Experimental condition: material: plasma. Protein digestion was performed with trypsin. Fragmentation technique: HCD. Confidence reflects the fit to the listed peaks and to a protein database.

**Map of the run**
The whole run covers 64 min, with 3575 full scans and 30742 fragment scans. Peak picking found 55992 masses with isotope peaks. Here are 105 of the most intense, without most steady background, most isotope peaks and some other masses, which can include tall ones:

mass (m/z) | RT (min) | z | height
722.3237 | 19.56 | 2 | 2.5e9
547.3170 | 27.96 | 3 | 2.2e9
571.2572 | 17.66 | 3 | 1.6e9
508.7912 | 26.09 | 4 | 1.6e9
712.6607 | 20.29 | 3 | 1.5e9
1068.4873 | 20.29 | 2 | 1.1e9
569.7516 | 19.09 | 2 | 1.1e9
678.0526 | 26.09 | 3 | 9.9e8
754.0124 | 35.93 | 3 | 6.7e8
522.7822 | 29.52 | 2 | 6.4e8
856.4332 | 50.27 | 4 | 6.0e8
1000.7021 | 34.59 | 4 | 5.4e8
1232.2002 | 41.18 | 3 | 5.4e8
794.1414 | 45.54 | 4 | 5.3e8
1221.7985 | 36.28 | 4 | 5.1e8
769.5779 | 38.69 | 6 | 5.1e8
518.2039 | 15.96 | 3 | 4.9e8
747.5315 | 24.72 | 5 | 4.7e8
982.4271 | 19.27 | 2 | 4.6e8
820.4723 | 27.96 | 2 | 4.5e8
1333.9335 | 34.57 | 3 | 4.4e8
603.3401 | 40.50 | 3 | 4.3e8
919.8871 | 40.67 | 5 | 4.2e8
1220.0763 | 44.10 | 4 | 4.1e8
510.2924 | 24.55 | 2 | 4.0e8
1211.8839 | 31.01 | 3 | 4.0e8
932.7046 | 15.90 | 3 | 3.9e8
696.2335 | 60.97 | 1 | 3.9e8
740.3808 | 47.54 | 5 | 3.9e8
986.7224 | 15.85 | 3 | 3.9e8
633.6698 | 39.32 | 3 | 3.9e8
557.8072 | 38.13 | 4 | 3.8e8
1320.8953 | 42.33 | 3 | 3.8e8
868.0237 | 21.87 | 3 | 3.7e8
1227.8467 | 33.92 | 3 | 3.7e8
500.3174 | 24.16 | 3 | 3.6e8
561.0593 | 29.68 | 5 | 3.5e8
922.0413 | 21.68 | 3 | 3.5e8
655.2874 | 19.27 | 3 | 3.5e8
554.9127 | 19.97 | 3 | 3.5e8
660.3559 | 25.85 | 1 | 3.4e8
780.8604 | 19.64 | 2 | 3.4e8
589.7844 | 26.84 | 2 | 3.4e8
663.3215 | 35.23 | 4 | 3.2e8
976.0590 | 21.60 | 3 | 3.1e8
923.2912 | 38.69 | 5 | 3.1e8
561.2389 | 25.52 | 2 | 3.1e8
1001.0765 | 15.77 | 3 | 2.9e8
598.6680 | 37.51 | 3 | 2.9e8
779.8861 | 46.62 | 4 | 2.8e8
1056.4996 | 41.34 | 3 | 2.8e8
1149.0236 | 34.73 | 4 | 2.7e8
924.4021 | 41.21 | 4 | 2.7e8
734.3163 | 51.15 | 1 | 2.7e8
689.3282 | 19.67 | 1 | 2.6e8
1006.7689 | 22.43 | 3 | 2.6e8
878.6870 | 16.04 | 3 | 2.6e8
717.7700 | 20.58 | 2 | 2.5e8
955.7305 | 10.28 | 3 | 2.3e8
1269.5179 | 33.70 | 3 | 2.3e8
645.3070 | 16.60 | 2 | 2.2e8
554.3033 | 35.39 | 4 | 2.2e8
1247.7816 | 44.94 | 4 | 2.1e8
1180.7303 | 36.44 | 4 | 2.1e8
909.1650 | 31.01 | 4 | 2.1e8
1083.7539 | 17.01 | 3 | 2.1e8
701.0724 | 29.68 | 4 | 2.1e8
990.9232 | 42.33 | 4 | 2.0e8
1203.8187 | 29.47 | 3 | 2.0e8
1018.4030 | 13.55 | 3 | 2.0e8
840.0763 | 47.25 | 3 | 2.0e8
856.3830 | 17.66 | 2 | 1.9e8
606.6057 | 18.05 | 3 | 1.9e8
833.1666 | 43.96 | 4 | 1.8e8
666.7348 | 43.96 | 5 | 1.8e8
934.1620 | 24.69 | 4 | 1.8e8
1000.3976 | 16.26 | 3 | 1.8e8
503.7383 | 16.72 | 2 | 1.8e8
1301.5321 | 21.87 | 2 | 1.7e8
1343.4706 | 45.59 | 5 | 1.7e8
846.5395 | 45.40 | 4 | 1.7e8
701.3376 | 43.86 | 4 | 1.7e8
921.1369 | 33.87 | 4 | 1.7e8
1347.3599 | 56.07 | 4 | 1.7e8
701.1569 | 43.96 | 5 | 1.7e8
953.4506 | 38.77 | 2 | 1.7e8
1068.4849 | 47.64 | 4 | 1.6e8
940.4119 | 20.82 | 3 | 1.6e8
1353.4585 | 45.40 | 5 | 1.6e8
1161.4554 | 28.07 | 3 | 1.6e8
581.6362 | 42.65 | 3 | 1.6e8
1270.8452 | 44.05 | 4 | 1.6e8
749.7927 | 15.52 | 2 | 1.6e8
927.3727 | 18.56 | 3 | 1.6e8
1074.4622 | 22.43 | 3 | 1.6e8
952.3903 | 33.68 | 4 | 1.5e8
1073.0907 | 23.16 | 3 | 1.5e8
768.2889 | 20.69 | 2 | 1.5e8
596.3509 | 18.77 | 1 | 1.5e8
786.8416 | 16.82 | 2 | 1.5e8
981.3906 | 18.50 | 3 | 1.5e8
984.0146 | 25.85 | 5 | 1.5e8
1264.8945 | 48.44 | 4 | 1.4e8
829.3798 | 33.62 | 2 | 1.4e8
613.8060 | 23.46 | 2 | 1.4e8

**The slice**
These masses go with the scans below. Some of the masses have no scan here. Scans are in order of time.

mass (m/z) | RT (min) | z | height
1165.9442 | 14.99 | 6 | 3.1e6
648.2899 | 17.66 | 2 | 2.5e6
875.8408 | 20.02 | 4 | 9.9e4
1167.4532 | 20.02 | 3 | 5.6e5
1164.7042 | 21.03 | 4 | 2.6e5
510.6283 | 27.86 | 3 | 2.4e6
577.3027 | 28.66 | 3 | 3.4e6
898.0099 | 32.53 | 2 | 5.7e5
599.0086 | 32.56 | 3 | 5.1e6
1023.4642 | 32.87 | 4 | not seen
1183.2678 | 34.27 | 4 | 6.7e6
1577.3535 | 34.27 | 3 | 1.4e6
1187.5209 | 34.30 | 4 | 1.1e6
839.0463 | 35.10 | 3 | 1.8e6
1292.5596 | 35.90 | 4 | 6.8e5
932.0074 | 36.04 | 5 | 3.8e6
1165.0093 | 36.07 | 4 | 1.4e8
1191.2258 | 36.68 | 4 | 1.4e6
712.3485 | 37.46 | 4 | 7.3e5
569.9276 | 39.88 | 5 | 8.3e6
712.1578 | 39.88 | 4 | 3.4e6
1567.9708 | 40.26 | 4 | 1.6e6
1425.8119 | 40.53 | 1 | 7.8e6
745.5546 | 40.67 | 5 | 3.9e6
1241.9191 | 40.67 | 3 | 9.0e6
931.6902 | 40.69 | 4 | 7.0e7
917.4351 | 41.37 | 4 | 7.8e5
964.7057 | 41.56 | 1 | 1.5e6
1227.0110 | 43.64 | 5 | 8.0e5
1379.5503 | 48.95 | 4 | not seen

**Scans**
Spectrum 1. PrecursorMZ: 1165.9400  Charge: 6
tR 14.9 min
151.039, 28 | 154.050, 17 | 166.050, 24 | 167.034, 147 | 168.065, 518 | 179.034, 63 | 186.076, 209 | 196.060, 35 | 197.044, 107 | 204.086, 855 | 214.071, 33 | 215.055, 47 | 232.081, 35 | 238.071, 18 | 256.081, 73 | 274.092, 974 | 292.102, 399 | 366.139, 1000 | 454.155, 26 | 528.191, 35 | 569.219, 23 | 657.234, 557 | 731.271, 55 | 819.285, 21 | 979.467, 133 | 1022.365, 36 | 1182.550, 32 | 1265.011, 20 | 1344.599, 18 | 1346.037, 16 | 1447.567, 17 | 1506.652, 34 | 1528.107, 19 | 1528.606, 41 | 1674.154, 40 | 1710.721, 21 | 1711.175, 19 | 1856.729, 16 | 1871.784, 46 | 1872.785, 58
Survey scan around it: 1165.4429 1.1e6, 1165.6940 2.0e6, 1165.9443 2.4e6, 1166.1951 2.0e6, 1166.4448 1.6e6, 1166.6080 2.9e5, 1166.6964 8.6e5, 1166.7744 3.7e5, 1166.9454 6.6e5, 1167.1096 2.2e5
Candidate peptides: unidentified

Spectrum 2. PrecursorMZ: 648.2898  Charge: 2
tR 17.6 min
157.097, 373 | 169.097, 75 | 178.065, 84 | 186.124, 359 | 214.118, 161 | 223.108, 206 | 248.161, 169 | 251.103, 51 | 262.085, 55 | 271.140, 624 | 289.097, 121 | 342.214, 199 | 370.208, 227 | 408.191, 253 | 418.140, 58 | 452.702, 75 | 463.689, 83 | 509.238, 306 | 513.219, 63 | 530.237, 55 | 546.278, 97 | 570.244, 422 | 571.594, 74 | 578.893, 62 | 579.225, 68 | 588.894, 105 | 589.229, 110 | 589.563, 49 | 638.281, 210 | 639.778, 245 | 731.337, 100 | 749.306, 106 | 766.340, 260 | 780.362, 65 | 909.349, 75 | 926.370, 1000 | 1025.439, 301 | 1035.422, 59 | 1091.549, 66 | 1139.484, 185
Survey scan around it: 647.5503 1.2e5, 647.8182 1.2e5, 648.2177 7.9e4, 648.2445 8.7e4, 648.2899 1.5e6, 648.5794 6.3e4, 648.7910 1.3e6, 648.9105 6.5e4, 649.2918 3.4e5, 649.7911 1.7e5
Candidate peptides:
- GVNVC[Carbamidomethyl]QETC[Carbamidomethyl]TK [99%]
Annotation:
157.097, 373 <b2> | 169.097, 75 <none> | 178.065, 84 <none> | 186.124, 359 <int. VN-CO> | 214.118, 161 <int. VN> | 223.108, 206 <none> | 248.161, 169 <y2> | 251.103, 51 <none> | 262.085, 55 <int. TC[Carbamidomethyl]> | 271.140, 624 <b3> | 289.097, 121 <int. C[Carbamidomethyl]Q> | 342.214, 199 <a4> | 370.208, 227 <b4> | 408.191, 253 <y3> | 418.140, 58 <int. C[Carbamidomethyl]QE> | 452.702, 75 <none> | 463.689, 83 <y7 2+> | 509.238, 306 <y4> | 513.219, 63 <y8 2+> | 530.237, 55 <b5> | 546.278, 97 <none> | 570.244, 422 <y9 2+> | 571.594, 74 <none> | 578.893, 62 <none> | 579.225, 68 <none> | 588.894, 105 <none> | 589.229, 110 <none> | 589.563, 49 <none> | 638.281, 210 <y5> | 639.778, 245 <precursor-NH3 2+> | 731.337, 100 <none> | 749.306, 106 <y6-NH3> | 766.340, 260 <y6> | 780.362, 65 <none> | 909.349, 75 <y7-NH3> | 926.370, 1000 <y7> | 1025.439, 301 <y8> | 1035.422, 59 <none> | 1091.549, 66 <none> | 1139.484, 185 <y9>

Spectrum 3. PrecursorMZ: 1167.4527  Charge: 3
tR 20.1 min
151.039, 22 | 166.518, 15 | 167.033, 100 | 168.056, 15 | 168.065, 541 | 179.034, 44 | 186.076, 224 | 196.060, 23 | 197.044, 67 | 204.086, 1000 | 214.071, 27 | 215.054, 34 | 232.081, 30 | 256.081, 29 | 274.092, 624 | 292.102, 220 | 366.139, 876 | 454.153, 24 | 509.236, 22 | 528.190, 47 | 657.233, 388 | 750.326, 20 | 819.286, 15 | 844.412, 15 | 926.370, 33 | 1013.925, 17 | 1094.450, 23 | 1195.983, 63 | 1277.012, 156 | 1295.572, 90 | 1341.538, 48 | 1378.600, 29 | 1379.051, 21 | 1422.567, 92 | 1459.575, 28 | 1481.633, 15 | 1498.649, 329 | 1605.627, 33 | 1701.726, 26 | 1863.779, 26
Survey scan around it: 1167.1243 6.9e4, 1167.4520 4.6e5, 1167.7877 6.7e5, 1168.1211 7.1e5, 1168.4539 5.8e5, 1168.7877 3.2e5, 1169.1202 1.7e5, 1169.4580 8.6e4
Candidate peptides:
- GVN[Glycan:HexNAc4Hex5NeuAc2]VC[Carbamidomethyl]QETC[Carbamidomethyl]TK [90%]
Annotation:
151.039, 22 <none> | 166.518, 15 <none> | 167.033, 100 <none> | 168.056, 15 <none> | 168.065, 541 <HexNAc-2H2O> | 179.034, 44 <none> | 186.076, 224 <HexNAc-H2O> | 196.060, 23 <none> | 197.044, 67 <none> | 204.086, 1000 <HexNAc> | 214.071, 27 <none> | 215.054, 34 <none> | 232.081, 30 <none> | 256.081, 29 <none> | 274.092, 624 <NeuAc-H2O> | 292.102, 220 <NeuAc> | 366.139, 876 <HexHexNAc> | 454.153, 24 <none> | 509.236, 22 <y4> | 528.190, 47 <Hex2HexNAc> | 657.233, 388 <HexHexNAcNeuAc> | 750.326, 20 <none> | 819.286, 15 <none> | 844.412, 15 <none> | 926.370, 33 <y7> | 1013.925, 17 <none> | 1094.450, 23 <Y5 2+> | 1195.983, 63 <none> | 1277.012, 156 <none> | 1295.572, 90 <Y0> | 1341.538, 48 <none> | 1378.600, 29 <none> | 1379.051, 21 <none> | 1422.567, 92 <none> | 1459.575, 28 <none> | 1481.633, 15 <none> | 1498.649, 329 <Y1> | 1605.627, 33 <none> | 1701.726, 26 <Y2> | 1863.779, 26 <Y3>

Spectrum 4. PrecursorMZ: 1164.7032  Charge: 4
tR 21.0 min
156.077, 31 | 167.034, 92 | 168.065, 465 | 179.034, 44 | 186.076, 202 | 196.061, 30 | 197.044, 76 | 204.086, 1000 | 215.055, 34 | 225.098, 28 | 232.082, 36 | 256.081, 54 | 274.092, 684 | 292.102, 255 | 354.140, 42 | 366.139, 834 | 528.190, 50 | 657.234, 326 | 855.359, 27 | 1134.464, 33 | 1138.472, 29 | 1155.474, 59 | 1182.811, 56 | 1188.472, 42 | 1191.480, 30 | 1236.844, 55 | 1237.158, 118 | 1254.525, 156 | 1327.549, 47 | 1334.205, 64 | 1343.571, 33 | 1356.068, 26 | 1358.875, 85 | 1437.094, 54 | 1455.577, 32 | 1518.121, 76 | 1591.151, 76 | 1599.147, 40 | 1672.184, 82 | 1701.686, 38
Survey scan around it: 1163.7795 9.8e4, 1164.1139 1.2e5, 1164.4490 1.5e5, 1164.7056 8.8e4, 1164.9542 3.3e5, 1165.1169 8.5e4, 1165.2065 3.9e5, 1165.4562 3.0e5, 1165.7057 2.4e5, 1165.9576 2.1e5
Candidate peptides:
- SHEIWTHSC[Carbamidomethyl]PQSPGN[Glycan:HexNAc4Hex5Fuc1NeuAc2]GTDASH [90%]
Annotation:
156.077, 31 <y1> | 167.034, 92 <none> | 168.065, 465 <HexNAc-2H2O> | 179.034, 44 <none> | 186.076, 202 <HexNAc-H2O> | 196.061, 30 <none> | 197.044, 76 <none> | 204.086, 1000 <HexNAc> | 215.055, 34 <none> | 225.098, 28 <b2> | 232.082, 36 <none> | 256.081, 54 <none> | 274.092, 684 <NeuAc-H2O> | 292.102, 255 <NeuAc> | 354.140, 42 <b3> | 366.139, 834 <HexHexNAc> | 528.190, 50 <Hex2HexNAc> | 657.234, 326 <HexHexNAcNeuAc> | 855.359, 27 <y9> | 1134.464, 33 <none> | 1138.472, 29 <b9> | 1155.474, 59 <none> | 1182.811, 56 <none> | 1188.472, 42 <none> | 1191.480, 30 <none> | 1236.844, 55 <none> | 1237.158, 118 <none> | 1254.525, 156 <Y1 2+> | 1327.549, 47 <none> | 1334.205, 64 <none> | 1343.571, 33 <none> | 1356.068, 26 <Y2 2+> | 1358.875, 85 <none> | 1437.094, 54 <Y3 2+> | 1455.577, 32 <none> | 1518.121, 76 <Y4 2+> | 1591.151, 76 <none> | 1599.147, 40 <Y5 2+> | 1672.184, 82 <none> | 1701.686, 38 <none>

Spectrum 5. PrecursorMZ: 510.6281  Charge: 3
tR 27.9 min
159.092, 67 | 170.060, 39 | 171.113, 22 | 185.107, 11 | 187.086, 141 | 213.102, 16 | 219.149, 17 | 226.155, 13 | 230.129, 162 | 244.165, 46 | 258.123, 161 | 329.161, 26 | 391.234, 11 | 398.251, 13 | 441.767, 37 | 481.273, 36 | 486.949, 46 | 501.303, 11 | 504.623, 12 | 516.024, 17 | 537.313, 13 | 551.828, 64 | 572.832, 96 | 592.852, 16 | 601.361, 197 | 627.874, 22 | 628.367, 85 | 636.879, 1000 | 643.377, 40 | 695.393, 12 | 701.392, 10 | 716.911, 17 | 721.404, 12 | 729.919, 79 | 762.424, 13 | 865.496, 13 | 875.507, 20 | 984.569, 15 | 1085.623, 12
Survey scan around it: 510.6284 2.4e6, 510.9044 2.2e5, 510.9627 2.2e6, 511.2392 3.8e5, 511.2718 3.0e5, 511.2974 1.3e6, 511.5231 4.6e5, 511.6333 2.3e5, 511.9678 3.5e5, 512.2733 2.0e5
Candidate peptides:
- AWAVARLSQRFPK [99%]
Annotation:
159.092, 67 <W immonium> | 170.060, 39 <none> | 171.113, 22 <int. AV> | 185.107, 11 <none> | 187.086, 141 <none> | 213.102, 16 <none> | 219.149, 17 <none> | 226.155, 13 <y2-H2O> | 230.129, 162 <a2> | 244.165, 46 <y2> | 258.123, 161 <b2> | 329.161, 26 <b3> | 391.234, 11 <y3> | 398.251, 13 <int. AVAR> | 441.767, 37 <none> | 481.273, 36 <none> | 486.949, 46 <y12 3+> | 501.303, 11 <none> | 504.623, 12 <precursor-H2O 3+> | 516.024, 17 <none> | 537.313, 13 <none> | 551.828, 64 <y9 2+> | 572.832, 96 <none> | 592.852, 16 <y10-NH3 2+> | 601.361, 197 <y10 2+> | 627.874, 22 <y11-H2O 2+> | 628.367, 85 <y11-NH3 2+> | 636.879, 1000 <y11 2+> | 643.377, 40 <none> | 695.393, 12 <none> | 701.392, 10 <none> | 716.911, 17 <none> | 721.404, 12 <y12-NH3 2+> | 729.919, 79 <y12 2+> | 762.424, 13 <y6> | 865.496, 13 <none> | 875.507, 20 <y7> | 984.569, 15 <none> | 1085.623, 12 <y9-NH3>

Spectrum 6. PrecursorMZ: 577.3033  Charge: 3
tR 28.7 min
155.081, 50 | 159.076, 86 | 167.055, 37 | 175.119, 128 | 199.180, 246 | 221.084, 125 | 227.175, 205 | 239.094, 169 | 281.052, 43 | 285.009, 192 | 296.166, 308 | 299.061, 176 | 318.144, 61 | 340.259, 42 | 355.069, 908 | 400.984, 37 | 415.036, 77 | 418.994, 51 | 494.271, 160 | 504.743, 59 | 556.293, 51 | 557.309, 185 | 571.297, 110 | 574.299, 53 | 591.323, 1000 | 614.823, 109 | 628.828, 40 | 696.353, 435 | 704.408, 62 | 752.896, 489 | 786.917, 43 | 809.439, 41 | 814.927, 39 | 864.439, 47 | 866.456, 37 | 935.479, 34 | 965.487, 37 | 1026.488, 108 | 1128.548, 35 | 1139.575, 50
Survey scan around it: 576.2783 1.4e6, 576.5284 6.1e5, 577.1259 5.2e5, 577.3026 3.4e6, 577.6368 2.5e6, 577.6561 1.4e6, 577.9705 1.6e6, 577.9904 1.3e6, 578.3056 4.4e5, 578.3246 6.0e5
Candidate peptides:
- TGTTLKYTC[Carbamidomethyl]LPGYVR [99%]
Annotation:
155.081, 50 <none> | 159.076, 86 <b2> | 167.055, 37 <none> | 175.119, 128 <y1> | 199.180, 246 <none> | 221.084, 125 <none> | 227.175, 205 <none> | 239.094, 169 <none> | 281.052, 43 <none> | 285.009, 192 <none> | 296.166, 308 <y5 2+> | 299.061, 176 <none> | 318.144, 61 <int. PGY> | 340.259, 42 <none> | 355.069, 908 <none> | 400.984, 37 <none> | 415.036, 77 <none> | 418.994, 51 <none> | 494.271, 160 <y4> | 504.743, 59 <b9-H2O 2+> | 556.293, 51 <none> | 557.309, 185 <none> | 571.297, 110 <precursor-H2O 3+> | 574.299, 53 <y5-NH3> | 591.323, 1000 <y5> | 614.823, 109 <none> | 628.828, 40 <y10 2+> | 696.353, 435 <none> | 704.408, 62 <y6> | 752.896, 489 <none> | 786.917, 43 <none> | 809.439, 41 <none> | 814.927, 39 <y14 2+> | 864.439, 47 <y7> | 866.456, 37 <b8> | 935.479, 34 <none> | 965.487, 37 <y8> | 1026.488, 108 <b9> | 1128.548, 35 <y9> | 1139.575, 50 <b10>

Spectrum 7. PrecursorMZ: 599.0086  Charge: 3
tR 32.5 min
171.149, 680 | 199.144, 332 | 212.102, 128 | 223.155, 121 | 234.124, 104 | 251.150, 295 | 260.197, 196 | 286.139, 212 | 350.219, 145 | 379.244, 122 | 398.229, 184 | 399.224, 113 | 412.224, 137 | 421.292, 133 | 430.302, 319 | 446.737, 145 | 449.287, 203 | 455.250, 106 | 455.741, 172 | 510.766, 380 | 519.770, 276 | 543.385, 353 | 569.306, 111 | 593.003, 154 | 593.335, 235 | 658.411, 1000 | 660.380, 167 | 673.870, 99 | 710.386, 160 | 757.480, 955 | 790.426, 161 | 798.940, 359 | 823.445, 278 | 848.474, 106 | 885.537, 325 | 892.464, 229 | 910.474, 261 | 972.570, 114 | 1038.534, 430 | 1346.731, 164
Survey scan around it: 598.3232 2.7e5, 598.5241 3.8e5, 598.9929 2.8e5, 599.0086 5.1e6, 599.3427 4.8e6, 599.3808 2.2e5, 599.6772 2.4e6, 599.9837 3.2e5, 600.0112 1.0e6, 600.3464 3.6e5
Candidate peptides:
- VVLHPNYSQVDIGLIK [99%]
Annotation:
171.149, 680 <a2> | 199.144, 332 <b2> | 212.102, 128 <int. PN> | 223.155, 121 <int. LH-CO> | 234.124, 104 <none> | 251.150, 295 <int. LH> | 260.197, 196 <y2> | 286.139, 212 <int. DIG> | 350.219, 145 <int. VLH> | 379.244, 122 <y7 2+> | 398.229, 184 <none> | 399.224, 113 <int. DIGL> | 412.224, 137 <b7 2+> | 421.292, 133 <a4> | 430.302, 319 <y4> | 446.737, 145 <b8-H2O 2+> | 449.287, 203 <b4> | 455.250, 106 <none> | 455.741, 172 <b8 2+> | 510.766, 380 <b9-H2O 2+> | 519.770, 276 <b9 2+> | 543.385, 353 <y5> | 569.306, 111 <b10 2+> | 593.003, 154 <precursor-H2O 3+> | 593.335, 235 <precursor-NH3 3+> | 658.411, 1000 <y6> | 660.380, 167 <b6> | 673.870, 99 <y12 2+> | 710.386, 160 <none> | 757.480, 955 <y7> | 790.426, 161 <y14-NH3 2+> | 798.940, 359 <y14 2+> | 823.445, 278 <b7> | 848.474, 106 <y15 2+> | 885.537, 325 <y8> | 892.464, 229 <b8-H2O> | 910.474, 261 <b8> | 972.570, 114 <y9> | 1038.534, 430 <b9> | 1346.731, 164 <y12>

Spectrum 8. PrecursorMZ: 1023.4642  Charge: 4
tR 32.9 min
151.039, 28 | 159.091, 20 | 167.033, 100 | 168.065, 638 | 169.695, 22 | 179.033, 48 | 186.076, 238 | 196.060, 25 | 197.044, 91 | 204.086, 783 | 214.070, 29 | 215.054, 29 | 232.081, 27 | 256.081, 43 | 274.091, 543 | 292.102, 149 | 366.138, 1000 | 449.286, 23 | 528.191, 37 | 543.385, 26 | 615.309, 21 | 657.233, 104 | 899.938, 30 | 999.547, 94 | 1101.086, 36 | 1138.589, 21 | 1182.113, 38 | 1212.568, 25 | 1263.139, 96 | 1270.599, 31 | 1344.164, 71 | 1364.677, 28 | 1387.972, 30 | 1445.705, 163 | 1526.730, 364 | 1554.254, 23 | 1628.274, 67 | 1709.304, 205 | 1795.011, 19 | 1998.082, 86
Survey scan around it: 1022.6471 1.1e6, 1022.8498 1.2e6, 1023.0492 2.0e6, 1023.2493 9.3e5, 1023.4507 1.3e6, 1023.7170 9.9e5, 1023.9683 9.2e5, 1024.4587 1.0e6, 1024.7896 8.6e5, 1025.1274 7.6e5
Candidate peptides: no reliable match

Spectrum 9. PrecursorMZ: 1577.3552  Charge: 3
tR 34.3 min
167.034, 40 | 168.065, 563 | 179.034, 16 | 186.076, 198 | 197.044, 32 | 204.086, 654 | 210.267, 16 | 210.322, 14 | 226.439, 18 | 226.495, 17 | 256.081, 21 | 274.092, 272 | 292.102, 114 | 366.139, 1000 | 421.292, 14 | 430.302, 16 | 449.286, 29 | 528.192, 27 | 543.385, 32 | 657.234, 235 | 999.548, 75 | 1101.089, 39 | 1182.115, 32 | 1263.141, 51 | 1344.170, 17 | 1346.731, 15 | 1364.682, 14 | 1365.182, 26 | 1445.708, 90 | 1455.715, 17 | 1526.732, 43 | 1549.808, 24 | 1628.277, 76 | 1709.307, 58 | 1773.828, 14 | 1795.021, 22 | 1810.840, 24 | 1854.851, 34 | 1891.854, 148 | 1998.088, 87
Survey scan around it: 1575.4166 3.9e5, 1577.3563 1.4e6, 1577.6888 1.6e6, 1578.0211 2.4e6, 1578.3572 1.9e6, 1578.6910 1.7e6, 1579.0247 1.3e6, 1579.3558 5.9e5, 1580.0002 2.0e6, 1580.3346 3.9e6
Candidate peptides:
- VVLHPN[Glycan:HexNAc6Hex7NeuAc2]YSQVDIGLIK [90%]
Annotation:
167.034, 40 <none> | 168.065, 563 <HexNAc-2H2O> | 179.034, 16 <none> | 186.076, 198 <HexNAc-H2O> | 197.044, 32 <none> | 204.086, 654 <HexNAc> | 210.267, 16 <none> | 210.322, 14 <none> | 226.439, 18 <none> | 226.495, 17 <none> | 256.081, 21 <none> | 274.092, 272 <NeuAc-H2O> | 292.102, 114 <NeuAc> | 366.139, 1000 <HexHexNAc> | 421.292, 14 <a4> | 430.302, 16 <y4> | 449.286, 29 <b4> | 528.192, 27 <Hex2HexNAc> | 543.385, 32 <y5> | 657.234, 235 <HexHexNAcNeuAc> | 999.548, 75 <Y1 2+> | 1101.089, 39 <Y2 2+> | 1182.115, 32 <Y3 2+> | 1263.141, 51 <Y4 2+> | 1344.170, 17 <Y5 2+> | 1346.731, 15 <y12> | 1364.682, 14 <none> | 1365.182, 26 <none> | 1445.708, 90 <none> | 1455.715, 17 <none> | 1526.732, 43 <none> | 1549.808, 24 <none> | 1628.277, 76 <none> | 1709.307, 58 <none> | 1773.828, 14 <none> | 1795.021, 22 <Y0> | 1810.840, 24 <none> | 1854.851, 34 <none> | 1891.854, 148 <none> | 1998.088, 87 <Y1>

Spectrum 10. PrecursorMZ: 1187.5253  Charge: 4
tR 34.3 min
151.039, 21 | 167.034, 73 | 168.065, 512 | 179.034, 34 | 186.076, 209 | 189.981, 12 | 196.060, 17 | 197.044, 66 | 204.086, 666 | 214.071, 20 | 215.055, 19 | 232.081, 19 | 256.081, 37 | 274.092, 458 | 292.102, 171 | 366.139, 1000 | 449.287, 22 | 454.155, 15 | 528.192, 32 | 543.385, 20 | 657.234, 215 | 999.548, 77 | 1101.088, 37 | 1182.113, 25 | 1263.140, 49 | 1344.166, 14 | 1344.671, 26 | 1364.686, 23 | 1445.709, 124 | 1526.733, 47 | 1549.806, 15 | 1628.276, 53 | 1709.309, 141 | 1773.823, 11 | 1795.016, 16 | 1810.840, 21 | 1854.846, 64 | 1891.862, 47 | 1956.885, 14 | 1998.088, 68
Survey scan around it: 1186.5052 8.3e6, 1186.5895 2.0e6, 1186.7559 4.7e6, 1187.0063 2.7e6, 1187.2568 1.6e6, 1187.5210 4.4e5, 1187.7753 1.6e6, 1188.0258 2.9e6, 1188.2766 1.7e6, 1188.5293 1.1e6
Candidate peptides: unassigned

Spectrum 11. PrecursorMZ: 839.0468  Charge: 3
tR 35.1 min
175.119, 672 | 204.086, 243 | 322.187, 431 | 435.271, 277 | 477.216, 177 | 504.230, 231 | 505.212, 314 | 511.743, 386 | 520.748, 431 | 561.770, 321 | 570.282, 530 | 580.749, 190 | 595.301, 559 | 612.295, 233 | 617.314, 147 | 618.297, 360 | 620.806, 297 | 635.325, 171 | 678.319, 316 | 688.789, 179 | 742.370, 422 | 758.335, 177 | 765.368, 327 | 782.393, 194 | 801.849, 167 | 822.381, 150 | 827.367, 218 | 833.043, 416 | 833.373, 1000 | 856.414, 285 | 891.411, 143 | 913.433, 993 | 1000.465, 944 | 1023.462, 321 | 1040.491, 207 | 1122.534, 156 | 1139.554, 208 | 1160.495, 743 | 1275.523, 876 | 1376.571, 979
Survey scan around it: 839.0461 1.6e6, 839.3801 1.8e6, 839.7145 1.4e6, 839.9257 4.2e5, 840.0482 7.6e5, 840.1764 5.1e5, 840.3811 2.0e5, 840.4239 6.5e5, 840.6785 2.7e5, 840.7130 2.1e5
Candidate peptides:
- QQQHLFGSNVTDC[Carbamidomethyl]SGNFC[Carbamidomethyl]LFR [99%]
Annotation:
175.119, 672 <y1> | 204.086, 243 <none> | 322.187, 431 <y2> | 435.271, 277 <y3> | 477.216, 177 <none> | 504.230, 231 <b4-H2O> | 505.212, 314 <b4-NH3> | 511.743, 386 <b9-H2O 2+> | 520.748, 431 <b9 2+> | 561.770, 321 <b10-NH3 2+> | 570.282, 530 <b10 2+> | 580.749, 190 <y9 2+> | 595.301, 559 <y4> | 612.295, 233 <b11-NH3 2+> | 617.314, 147 <b5-H2O> | 618.297, 360 <b5-NH3> | 620.806, 297 <b11 2+> | 635.325, 171 <b5> | 678.319, 316 <b12 2+> | 688.789, 179 <y11 2+> | 742.370, 422 <y5> | 758.335, 177 <b13 2+> | 765.368, 327 <b6-NH3> | 782.393, 194 <b6> | 801.849, 167 <b14 2+> | 822.381, 150 <b7-NH3> | 827.367, 218 <none> | 833.043, 416 <precursor-H2O 3+> | 833.373, 1000 <precursor-NH3 3+> | 856.414, 285 <y6> | 891.411, 143 <none> | 913.433, 993 <y7> | 1000.465, 944 <y8> | 1023.462, 321 <b9-NH3> | 1040.491, 207 <b9> | 1122.534, 156 <b10-NH3> | 1139.554, 208 <b10> | 1160.495, 743 <y9> | 1275.523, 876 <y10> | 1376.571, 979 <y11>

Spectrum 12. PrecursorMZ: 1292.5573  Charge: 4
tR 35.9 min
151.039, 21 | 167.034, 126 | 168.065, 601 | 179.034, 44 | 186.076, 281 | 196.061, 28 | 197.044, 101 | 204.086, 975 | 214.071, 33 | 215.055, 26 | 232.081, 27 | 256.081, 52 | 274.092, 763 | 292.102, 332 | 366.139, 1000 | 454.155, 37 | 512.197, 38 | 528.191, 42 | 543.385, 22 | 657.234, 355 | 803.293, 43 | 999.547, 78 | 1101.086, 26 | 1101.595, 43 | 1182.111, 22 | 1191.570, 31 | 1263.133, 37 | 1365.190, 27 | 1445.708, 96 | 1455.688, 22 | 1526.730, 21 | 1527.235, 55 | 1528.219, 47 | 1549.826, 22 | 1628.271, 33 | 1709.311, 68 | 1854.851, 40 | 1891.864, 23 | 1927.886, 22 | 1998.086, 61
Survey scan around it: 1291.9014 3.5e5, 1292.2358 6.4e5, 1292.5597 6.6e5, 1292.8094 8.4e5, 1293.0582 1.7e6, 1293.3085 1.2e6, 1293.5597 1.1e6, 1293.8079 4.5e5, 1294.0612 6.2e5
Candidate peptides: unidentified

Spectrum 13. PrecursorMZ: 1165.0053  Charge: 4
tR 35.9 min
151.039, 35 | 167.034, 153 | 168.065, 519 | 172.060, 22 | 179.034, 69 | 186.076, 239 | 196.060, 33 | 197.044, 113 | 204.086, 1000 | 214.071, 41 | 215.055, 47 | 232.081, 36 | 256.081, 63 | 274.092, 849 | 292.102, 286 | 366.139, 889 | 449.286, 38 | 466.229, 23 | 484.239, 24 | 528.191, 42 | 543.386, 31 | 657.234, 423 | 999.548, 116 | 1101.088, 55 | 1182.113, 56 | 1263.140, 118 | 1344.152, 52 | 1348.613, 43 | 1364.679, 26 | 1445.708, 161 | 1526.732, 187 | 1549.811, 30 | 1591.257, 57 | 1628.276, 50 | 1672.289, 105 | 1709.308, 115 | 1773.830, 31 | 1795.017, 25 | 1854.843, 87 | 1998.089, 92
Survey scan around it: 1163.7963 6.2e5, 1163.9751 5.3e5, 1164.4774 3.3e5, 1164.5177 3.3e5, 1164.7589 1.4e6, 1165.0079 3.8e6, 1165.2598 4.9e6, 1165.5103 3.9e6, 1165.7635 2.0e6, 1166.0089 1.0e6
Candidate peptides: no peptide assigned

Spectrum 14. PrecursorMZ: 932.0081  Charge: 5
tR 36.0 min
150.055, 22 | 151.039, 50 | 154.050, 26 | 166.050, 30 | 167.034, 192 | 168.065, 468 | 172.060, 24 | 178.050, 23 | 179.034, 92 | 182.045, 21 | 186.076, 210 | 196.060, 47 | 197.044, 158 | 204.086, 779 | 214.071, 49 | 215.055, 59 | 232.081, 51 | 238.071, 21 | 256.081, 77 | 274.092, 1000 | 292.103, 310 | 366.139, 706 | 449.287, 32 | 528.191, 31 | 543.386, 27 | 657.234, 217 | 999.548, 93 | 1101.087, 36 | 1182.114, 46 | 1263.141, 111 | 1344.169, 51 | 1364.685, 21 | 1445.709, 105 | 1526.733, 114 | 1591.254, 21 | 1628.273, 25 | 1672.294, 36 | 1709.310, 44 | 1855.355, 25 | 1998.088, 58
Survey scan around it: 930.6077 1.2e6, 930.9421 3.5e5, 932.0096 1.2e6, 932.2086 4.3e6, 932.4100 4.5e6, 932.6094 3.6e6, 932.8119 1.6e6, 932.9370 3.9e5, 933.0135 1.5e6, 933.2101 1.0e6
Candidate peptides: not identified

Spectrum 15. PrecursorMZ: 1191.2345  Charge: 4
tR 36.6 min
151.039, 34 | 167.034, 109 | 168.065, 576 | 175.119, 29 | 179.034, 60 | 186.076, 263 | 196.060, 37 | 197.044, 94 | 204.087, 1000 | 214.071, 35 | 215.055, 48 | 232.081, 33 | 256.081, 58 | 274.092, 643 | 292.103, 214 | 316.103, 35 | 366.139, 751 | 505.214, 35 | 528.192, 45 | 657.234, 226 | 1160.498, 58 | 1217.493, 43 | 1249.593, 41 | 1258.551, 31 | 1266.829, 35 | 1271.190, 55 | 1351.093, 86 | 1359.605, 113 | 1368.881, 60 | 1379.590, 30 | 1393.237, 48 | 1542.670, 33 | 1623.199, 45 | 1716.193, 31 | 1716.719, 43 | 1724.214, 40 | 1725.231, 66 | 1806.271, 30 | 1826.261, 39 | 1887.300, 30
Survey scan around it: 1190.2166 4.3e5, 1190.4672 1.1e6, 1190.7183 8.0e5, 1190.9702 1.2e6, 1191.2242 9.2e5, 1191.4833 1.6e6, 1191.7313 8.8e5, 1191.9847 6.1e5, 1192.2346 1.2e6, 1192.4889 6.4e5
Candidate peptides: unidentified

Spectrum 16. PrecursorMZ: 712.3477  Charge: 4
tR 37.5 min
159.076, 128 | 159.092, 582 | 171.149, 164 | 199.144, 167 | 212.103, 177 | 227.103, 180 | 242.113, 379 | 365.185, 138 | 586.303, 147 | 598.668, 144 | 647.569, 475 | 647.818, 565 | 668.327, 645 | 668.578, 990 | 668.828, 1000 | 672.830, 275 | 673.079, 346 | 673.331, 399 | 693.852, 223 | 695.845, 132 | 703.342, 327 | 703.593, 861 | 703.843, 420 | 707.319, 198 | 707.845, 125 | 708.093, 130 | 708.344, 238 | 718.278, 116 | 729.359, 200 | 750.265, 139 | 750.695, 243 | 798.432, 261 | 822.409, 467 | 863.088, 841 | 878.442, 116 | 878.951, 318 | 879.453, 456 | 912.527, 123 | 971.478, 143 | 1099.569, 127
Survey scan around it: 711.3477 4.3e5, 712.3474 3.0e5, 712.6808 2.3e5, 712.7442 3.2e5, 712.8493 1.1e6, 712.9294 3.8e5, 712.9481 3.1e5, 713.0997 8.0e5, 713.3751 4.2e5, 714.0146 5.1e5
Candidate peptides:
- ASTPNGYDNGIIWATWKTRWYSMK [90%]
Annotation:
159.076, 128 <b2> | 159.092, 582 <W immonium> | 171.149, 164 <none> | 199.144, 167 <none> | 212.103, 177 <none> | 227.103, 180 <none> | 242.113, 379 <b3-H2O> | 365.185, 138 <y3> | 586.303, 147 <y13 3+> | 598.668, 144 <none> | 647.569, 475 <y21 4+> | 647.818, 565 <y21 4+ isotope> | 668.327, 645 <none> | 668.578, 990 <none> | 668.828, 1000 <none> | 672.830, 275 <y22 4+> | 673.079, 346 <y22 4+ isotope> | 673.331, 399 <y22 4+ 2nd isotope> | 693.852, 223 <y10 2+> | 695.845, 132 <none> | 703.342, 327 <none> | 703.593, 861 <none> | 703.843, 420 <none> | 707.319, 198 <none> | 707.845, 125 <precursor-H2O 4+> | 708.093, 130 <precursor-NH3 4+> | 708.344, 238 <precursor-NH3 4+ isotope> | 718.278, 116 <none> | 729.359, 200 <none> | 750.265, 139 <none> | 750.695, 243 <none> | 798.432, 261 <none> | 822.409, 467 <y12 2+> | 863.088, 841 <y21 3+> | 878.442, 116 <none> | 878.951, 318 <y13 2+> | 879.453, 456 <y13 2+ isotope> | 912.527, 123 <none> | 971.478, 143 <y7> | 1099.569, 127 <y8>

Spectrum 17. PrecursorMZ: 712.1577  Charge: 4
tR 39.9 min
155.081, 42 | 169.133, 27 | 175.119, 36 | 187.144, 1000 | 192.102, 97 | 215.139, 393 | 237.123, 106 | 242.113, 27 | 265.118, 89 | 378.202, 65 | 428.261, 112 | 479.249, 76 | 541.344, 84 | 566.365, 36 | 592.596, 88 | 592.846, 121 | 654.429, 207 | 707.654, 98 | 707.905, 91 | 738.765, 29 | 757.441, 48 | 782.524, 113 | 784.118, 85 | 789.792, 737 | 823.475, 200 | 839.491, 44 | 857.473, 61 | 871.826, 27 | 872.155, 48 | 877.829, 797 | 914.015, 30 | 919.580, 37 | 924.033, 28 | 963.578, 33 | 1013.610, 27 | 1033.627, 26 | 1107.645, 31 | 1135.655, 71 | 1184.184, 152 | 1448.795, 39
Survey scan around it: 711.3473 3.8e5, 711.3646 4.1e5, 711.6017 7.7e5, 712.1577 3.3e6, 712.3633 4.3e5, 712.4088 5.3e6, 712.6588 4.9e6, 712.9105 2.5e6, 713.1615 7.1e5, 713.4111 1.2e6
Candidate peptides:
- TIYTPGSTVLYRIFTVNHKLLPVGR [99%]
Annotation:
155.081, 42 <int. PG> | 169.133, 27 <none> | 175.119, 36 <y1> | 187.144, 1000 <a2> | 192.102, 97 <none> | 215.139, 393 <b2> | 237.123, 106 <int. YT-CO> | 242.113, 27 <int. PGS> | 265.118, 89 <int. YT> | 378.202, 65 <b3> | 428.261, 112 <y4> | 479.249, 76 <b4> | 541.344, 84 <y5> | 566.365, 36 <none> | 592.596, 88 <none> | 592.846, 121 <none> | 654.429, 207 <y6> | 707.654, 98 <precursor-H2O 4+> | 707.905, 91 <precursor-NH3 4+> | 738.765, 29 <none> | 757.441, 48 <y20 3+> | 782.524, 113 <y7> | 784.118, 85 <none> | 789.792, 737 <y21 3+> | 823.475, 200 <y22 3+> | 839.491, 44 <none> | 857.473, 61 <none> | 871.826, 27 <none> | 872.155, 48 <b23 3+> | 877.829, 797 <y23 3+> | 914.015, 30 <none> | 919.580, 37 <y8> | 924.033, 28 <none> | 963.578, 33 <y16 2+> | 1013.610, 27 <none> | 1033.627, 26 <y9> | 1107.645, 31 <none> | 1135.655, 71 <y20 2+> | 1184.184, 152 <y21 2+> | 1448.795, 39 <none>

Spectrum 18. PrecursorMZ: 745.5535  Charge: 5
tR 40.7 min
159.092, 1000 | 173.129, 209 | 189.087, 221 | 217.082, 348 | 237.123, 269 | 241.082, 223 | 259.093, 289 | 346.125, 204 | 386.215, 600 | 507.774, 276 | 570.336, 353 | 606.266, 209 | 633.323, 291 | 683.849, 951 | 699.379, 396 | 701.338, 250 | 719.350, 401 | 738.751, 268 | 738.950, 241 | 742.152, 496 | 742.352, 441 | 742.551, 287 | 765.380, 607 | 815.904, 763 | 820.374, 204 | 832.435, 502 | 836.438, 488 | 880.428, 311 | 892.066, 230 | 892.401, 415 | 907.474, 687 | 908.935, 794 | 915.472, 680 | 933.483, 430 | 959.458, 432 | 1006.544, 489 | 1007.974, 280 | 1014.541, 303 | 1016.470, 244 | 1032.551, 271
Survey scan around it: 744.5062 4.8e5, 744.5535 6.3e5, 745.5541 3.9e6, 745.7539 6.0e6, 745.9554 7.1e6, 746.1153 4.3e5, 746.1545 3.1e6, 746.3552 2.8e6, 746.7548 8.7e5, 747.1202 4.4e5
Candidate peptides:
- YFAHSILTVSEEEWNTGETYTC[Carbamidomethyl]VVAHEALPNR [99%]
Annotation:
159.092, 1000 <W immonium> | 173.129, 209 <none> | 189.087, 221 <int. SE-CO> | 217.082, 348 <int. SE> | 237.123, 269 <none> | 241.082, 223 <int. EE-H2O> | 259.093, 289 <int. EE> | 346.125, 204 <int. SEE> | 386.215, 600 <y3> | 507.774, 276 <b9-H2O 2+> | 570.336, 353 <y5> | 606.266, 209 <b5> | 633.323, 291 <y11 2+> | 683.849, 951 <y12 2+> | 699.379, 396 <y6> | 701.338, 250 <b6-H2O> | 719.350, 401 <b6> | 738.751, 268 <none> | 738.950, 241 <none> | 742.152, 496 <precursor-NH3 5+> | 742.352, 441 <precursor-NH3 5+ isotope> | 742.551, 287 <precursor-NH3 5+ 2nd isotope> | 765.380, 607 <y13 2+> | 815.904, 763 <y14 2+> | 820.374, 204 <none> | 832.435, 502 <b7> | 836.438, 488 <y7> | 880.428, 311 <y15 2+> | 892.066, 230 <none> | 892.401, 415 <none> | 907.474, 687 <y8> | 908.935, 794 <y16 2+> | 915.472, 680 <b8-H2O> | 933.483, 430 <b8> | 959.458, 432 <y17 2+> | 1006.544, 489 <y9> | 1007.974, 280 <y18-NH3 2+> | 1014.541, 303 <b9-H2O> | 1016.470, 244 <none> | 1032.551, 271 <b9>

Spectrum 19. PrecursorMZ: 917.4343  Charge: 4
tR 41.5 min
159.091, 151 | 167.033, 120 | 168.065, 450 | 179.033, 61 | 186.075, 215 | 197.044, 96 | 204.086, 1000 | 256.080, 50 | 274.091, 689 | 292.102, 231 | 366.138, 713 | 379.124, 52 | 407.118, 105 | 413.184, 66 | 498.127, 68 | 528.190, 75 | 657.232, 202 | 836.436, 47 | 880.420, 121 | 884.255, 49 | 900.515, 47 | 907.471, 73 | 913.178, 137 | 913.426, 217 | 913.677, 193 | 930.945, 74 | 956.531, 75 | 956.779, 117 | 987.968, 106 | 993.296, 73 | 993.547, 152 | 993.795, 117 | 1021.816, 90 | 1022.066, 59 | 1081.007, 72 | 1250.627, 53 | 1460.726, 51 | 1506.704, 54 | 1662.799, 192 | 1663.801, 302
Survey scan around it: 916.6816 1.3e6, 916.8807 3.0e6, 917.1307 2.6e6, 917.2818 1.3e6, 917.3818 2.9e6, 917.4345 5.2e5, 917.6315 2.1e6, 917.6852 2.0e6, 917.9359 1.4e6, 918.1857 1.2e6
Relative to scan 18, the neutral mass is about 57.02 Da lighter. Shared peaks include that scan's y7 and y8. Moved by the same mass, divided by the ion's charge: scan 18's y16 2+ to 880.420, y17 2+ to 930.945.
Candidate peptides:
- YFAHSILTVSEEEWNTGETYTCVVAHEALPNR [60%]
Annotation:
159.091, 151 <W immonium> | 167.033, 120 <none> | 168.065, 450 <none> | 179.033, 61 <none> | 186.075, 215 <none> | 197.044, 96 <none> | 204.086, 1000 <none> | 256.080, 50 <none> | 274.091, 689 <none> | 292.102, 231 <none> | 366.138, 713 <none> | 379.124, 52 <none> | 407.118, 105 <none> | 413.184, 66 <none> | 498.127, 68 <none> | 528.190, 75 <none> | 657.232, 202 <none> | 836.436, 47 <y7> | 880.420, 121 <y16 2+> | 884.255, 49 <none> | 900.515, 47 <none> | 907.471, 73 <y8> | 913.178, 137 <precursor-NH3 4+> | 913.426, 217 <precursor-NH3 4+ isotope> | 913.677, 193 <precursor-NH3 4+ 2nd isotope> | 930.945, 74 <y17 2+> | 956.531, 75 <none> | 956.779, 117 <none> | 987.968, 106 <y18 2+> | 993.296, 73 <none> | 993.547, 152 <none> | 993.795, 117 <none> | 1021.816, 90 <none> | 1022.066, 59 <none> | 1081.007, 72 <y19 2+> | 1250.627, 53 <none> | 1460.726, 51 <none> | 1506.704, 54 <b13> | 1662.799, 192 <none> | 1663.801, 302 <none>

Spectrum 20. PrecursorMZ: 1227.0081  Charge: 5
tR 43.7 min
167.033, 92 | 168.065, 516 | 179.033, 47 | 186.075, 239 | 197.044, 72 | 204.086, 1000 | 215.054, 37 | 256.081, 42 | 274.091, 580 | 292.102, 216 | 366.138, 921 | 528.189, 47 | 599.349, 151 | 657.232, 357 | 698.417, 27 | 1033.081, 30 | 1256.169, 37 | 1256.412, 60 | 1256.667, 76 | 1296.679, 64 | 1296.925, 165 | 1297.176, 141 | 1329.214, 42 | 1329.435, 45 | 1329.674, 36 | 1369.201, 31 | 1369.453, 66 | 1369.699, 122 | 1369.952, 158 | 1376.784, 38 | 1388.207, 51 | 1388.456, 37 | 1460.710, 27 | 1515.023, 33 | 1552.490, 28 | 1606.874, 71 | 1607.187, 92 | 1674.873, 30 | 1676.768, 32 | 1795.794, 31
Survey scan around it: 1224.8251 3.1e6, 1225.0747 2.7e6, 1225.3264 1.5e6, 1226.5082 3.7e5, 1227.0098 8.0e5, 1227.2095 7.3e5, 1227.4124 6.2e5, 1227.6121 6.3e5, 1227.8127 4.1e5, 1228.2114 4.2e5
Candidate peptides: none found

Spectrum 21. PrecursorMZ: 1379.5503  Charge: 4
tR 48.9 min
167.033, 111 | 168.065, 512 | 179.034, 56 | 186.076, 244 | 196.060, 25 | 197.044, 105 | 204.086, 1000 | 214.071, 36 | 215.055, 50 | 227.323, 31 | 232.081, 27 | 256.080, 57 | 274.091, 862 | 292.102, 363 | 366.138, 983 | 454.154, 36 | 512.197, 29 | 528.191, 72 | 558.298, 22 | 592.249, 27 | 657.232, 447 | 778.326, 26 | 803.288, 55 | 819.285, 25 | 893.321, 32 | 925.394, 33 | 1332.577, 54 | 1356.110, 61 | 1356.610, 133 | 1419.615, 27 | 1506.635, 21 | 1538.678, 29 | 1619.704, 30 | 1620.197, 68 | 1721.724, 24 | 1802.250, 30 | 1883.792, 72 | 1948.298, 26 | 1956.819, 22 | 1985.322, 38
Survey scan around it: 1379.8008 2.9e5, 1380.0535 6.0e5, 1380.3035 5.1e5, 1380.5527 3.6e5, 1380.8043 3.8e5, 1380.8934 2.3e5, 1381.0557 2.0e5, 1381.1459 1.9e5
Candidate peptides:
- QLEEFLN[Glycan:HexNAc5Hex6Fuc1NeuAc3]QSSPFYFWMNGDR [90%]
Annotation:
167.033, 111 <none> | 168.065, 512 <HexNAc-2H2O> | 179.034, 56 <none> | 186.076, 244 <HexNAc-H2O> | 196.060, 25 <none> | 197.044, 105 <none> | 204.086, 1000 <HexNAc> | 214.071, 36 <none> | 215.055, 50 <none> | 227.323, 31 <none> | 232.081, 27 <none> | 256.080, 57 <none> | 274.091, 862 <NeuAc-H2O> | 292.102, 363 <NeuAc> | 366.138, 983 <HexHexNAc> | 454.154, 36 <none> | 512.197, 29 <HexHexNAcFuc> | 528.191, 72 <Hex2HexNAc> | 558.298, 22 <none> | 592.249, 27 <y5> | 657.232, 447 <HexHexNAcNeuAc> | 778.326, 26 <y6> | 803.288, 55 <none> | 819.285, 25 <none> | 893.321, 32 <none> | 925.394, 33 <y7> | 1332.577, 54 <y10> | 1356.110, 61 <Y1 2+> | 1356.610, 133 <Y1 2+ isotope> | 1419.615, 27 <y11> | 1506.635, 21 <y12> | 1538.678, 29 <Y3 2+> | 1619.704, 30 <Y4 2+> | 1620.197, 68 <Y4 2+ isotope> | 1721.724, 24 <none> | 1802.250, 30 <none> | 1883.792, 72 <none> | 1948.298, 26 <none> | 1956.819, 22 <none> | 1985.322, 38 <none>

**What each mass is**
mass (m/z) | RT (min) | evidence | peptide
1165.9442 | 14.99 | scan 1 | no label
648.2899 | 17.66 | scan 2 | GVNVC[Carbamidomethyl]QETC[Carbamidomethyl]TK
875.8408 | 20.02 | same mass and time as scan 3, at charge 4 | GVN[Glycan:HexNAc4Hex5NeuAc2]VC[Carbamidomethyl]QETC[Carbamidomethyl]TK
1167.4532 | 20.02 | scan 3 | GVN[Glycan:HexNAc4Hex5NeuAc2]VC[Carbamidomethyl]QETC[Carbamidomethyl]TK
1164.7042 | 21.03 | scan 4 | SHEIWTHSC[Carbamidomethyl]PQSPGN[Glycan:HexNAc4Hex5Fuc1NeuAc2]GTDASH
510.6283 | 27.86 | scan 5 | AWAVARLSQRFPK
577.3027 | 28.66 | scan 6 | TGTTLKYTC[Carbamidomethyl]LPGYVR
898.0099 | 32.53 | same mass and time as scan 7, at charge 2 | VVLHPNYSQVDIGLIK
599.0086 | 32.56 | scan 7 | VVLHPNYSQVDIGLIK
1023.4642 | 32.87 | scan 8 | no label
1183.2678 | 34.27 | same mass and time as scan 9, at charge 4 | VVLHPN[Glycan:HexNAc6Hex7NeuAc2]YSQVDIGLIK
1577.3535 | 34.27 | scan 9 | VVLHPN[Glycan:HexNAc6Hex7NeuAc2]YSQVDIGLIK
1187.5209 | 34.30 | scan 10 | no label
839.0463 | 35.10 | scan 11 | QQQHLFGSNVTDC[Carbamidomethyl]SGNFC[Carbamidomethyl]LFR
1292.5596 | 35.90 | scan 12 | no label
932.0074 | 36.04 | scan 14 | no label
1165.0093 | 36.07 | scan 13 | no label
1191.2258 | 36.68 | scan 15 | no label
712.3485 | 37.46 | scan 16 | ASTPNGYDNGIIWATWKTRWYSMK
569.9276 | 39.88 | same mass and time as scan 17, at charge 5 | TIYTPGSTVLYRIFTVNHKLLPVGR
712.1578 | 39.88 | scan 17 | TIYTPGSTVLYRIFTVNHKLLPVGR
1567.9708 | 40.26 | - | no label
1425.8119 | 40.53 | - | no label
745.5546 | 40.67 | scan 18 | YFAHSILTVSEEEWNTGETYTC[Carbamidomethyl]VVAHEALPNR
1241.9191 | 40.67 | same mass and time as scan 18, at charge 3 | YFAHSILTVSEEEWNTGETYTC[Carbamidomethyl]VVAHEALPNR
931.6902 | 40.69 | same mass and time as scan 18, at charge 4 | YFAHSILTVSEEEWNTGETYTC[Carbamidomethyl]VVAHEALPNR
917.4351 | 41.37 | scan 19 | YFAHSILTVSEEEWNTGETYTCVVAHEALPNR (uncertain)
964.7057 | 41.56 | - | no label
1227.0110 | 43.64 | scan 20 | no label
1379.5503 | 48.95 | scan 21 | QLEEFLN[Glycan:HexNAc5Hex6Fuc1NeuAc3]QSSPFYFWMNGDR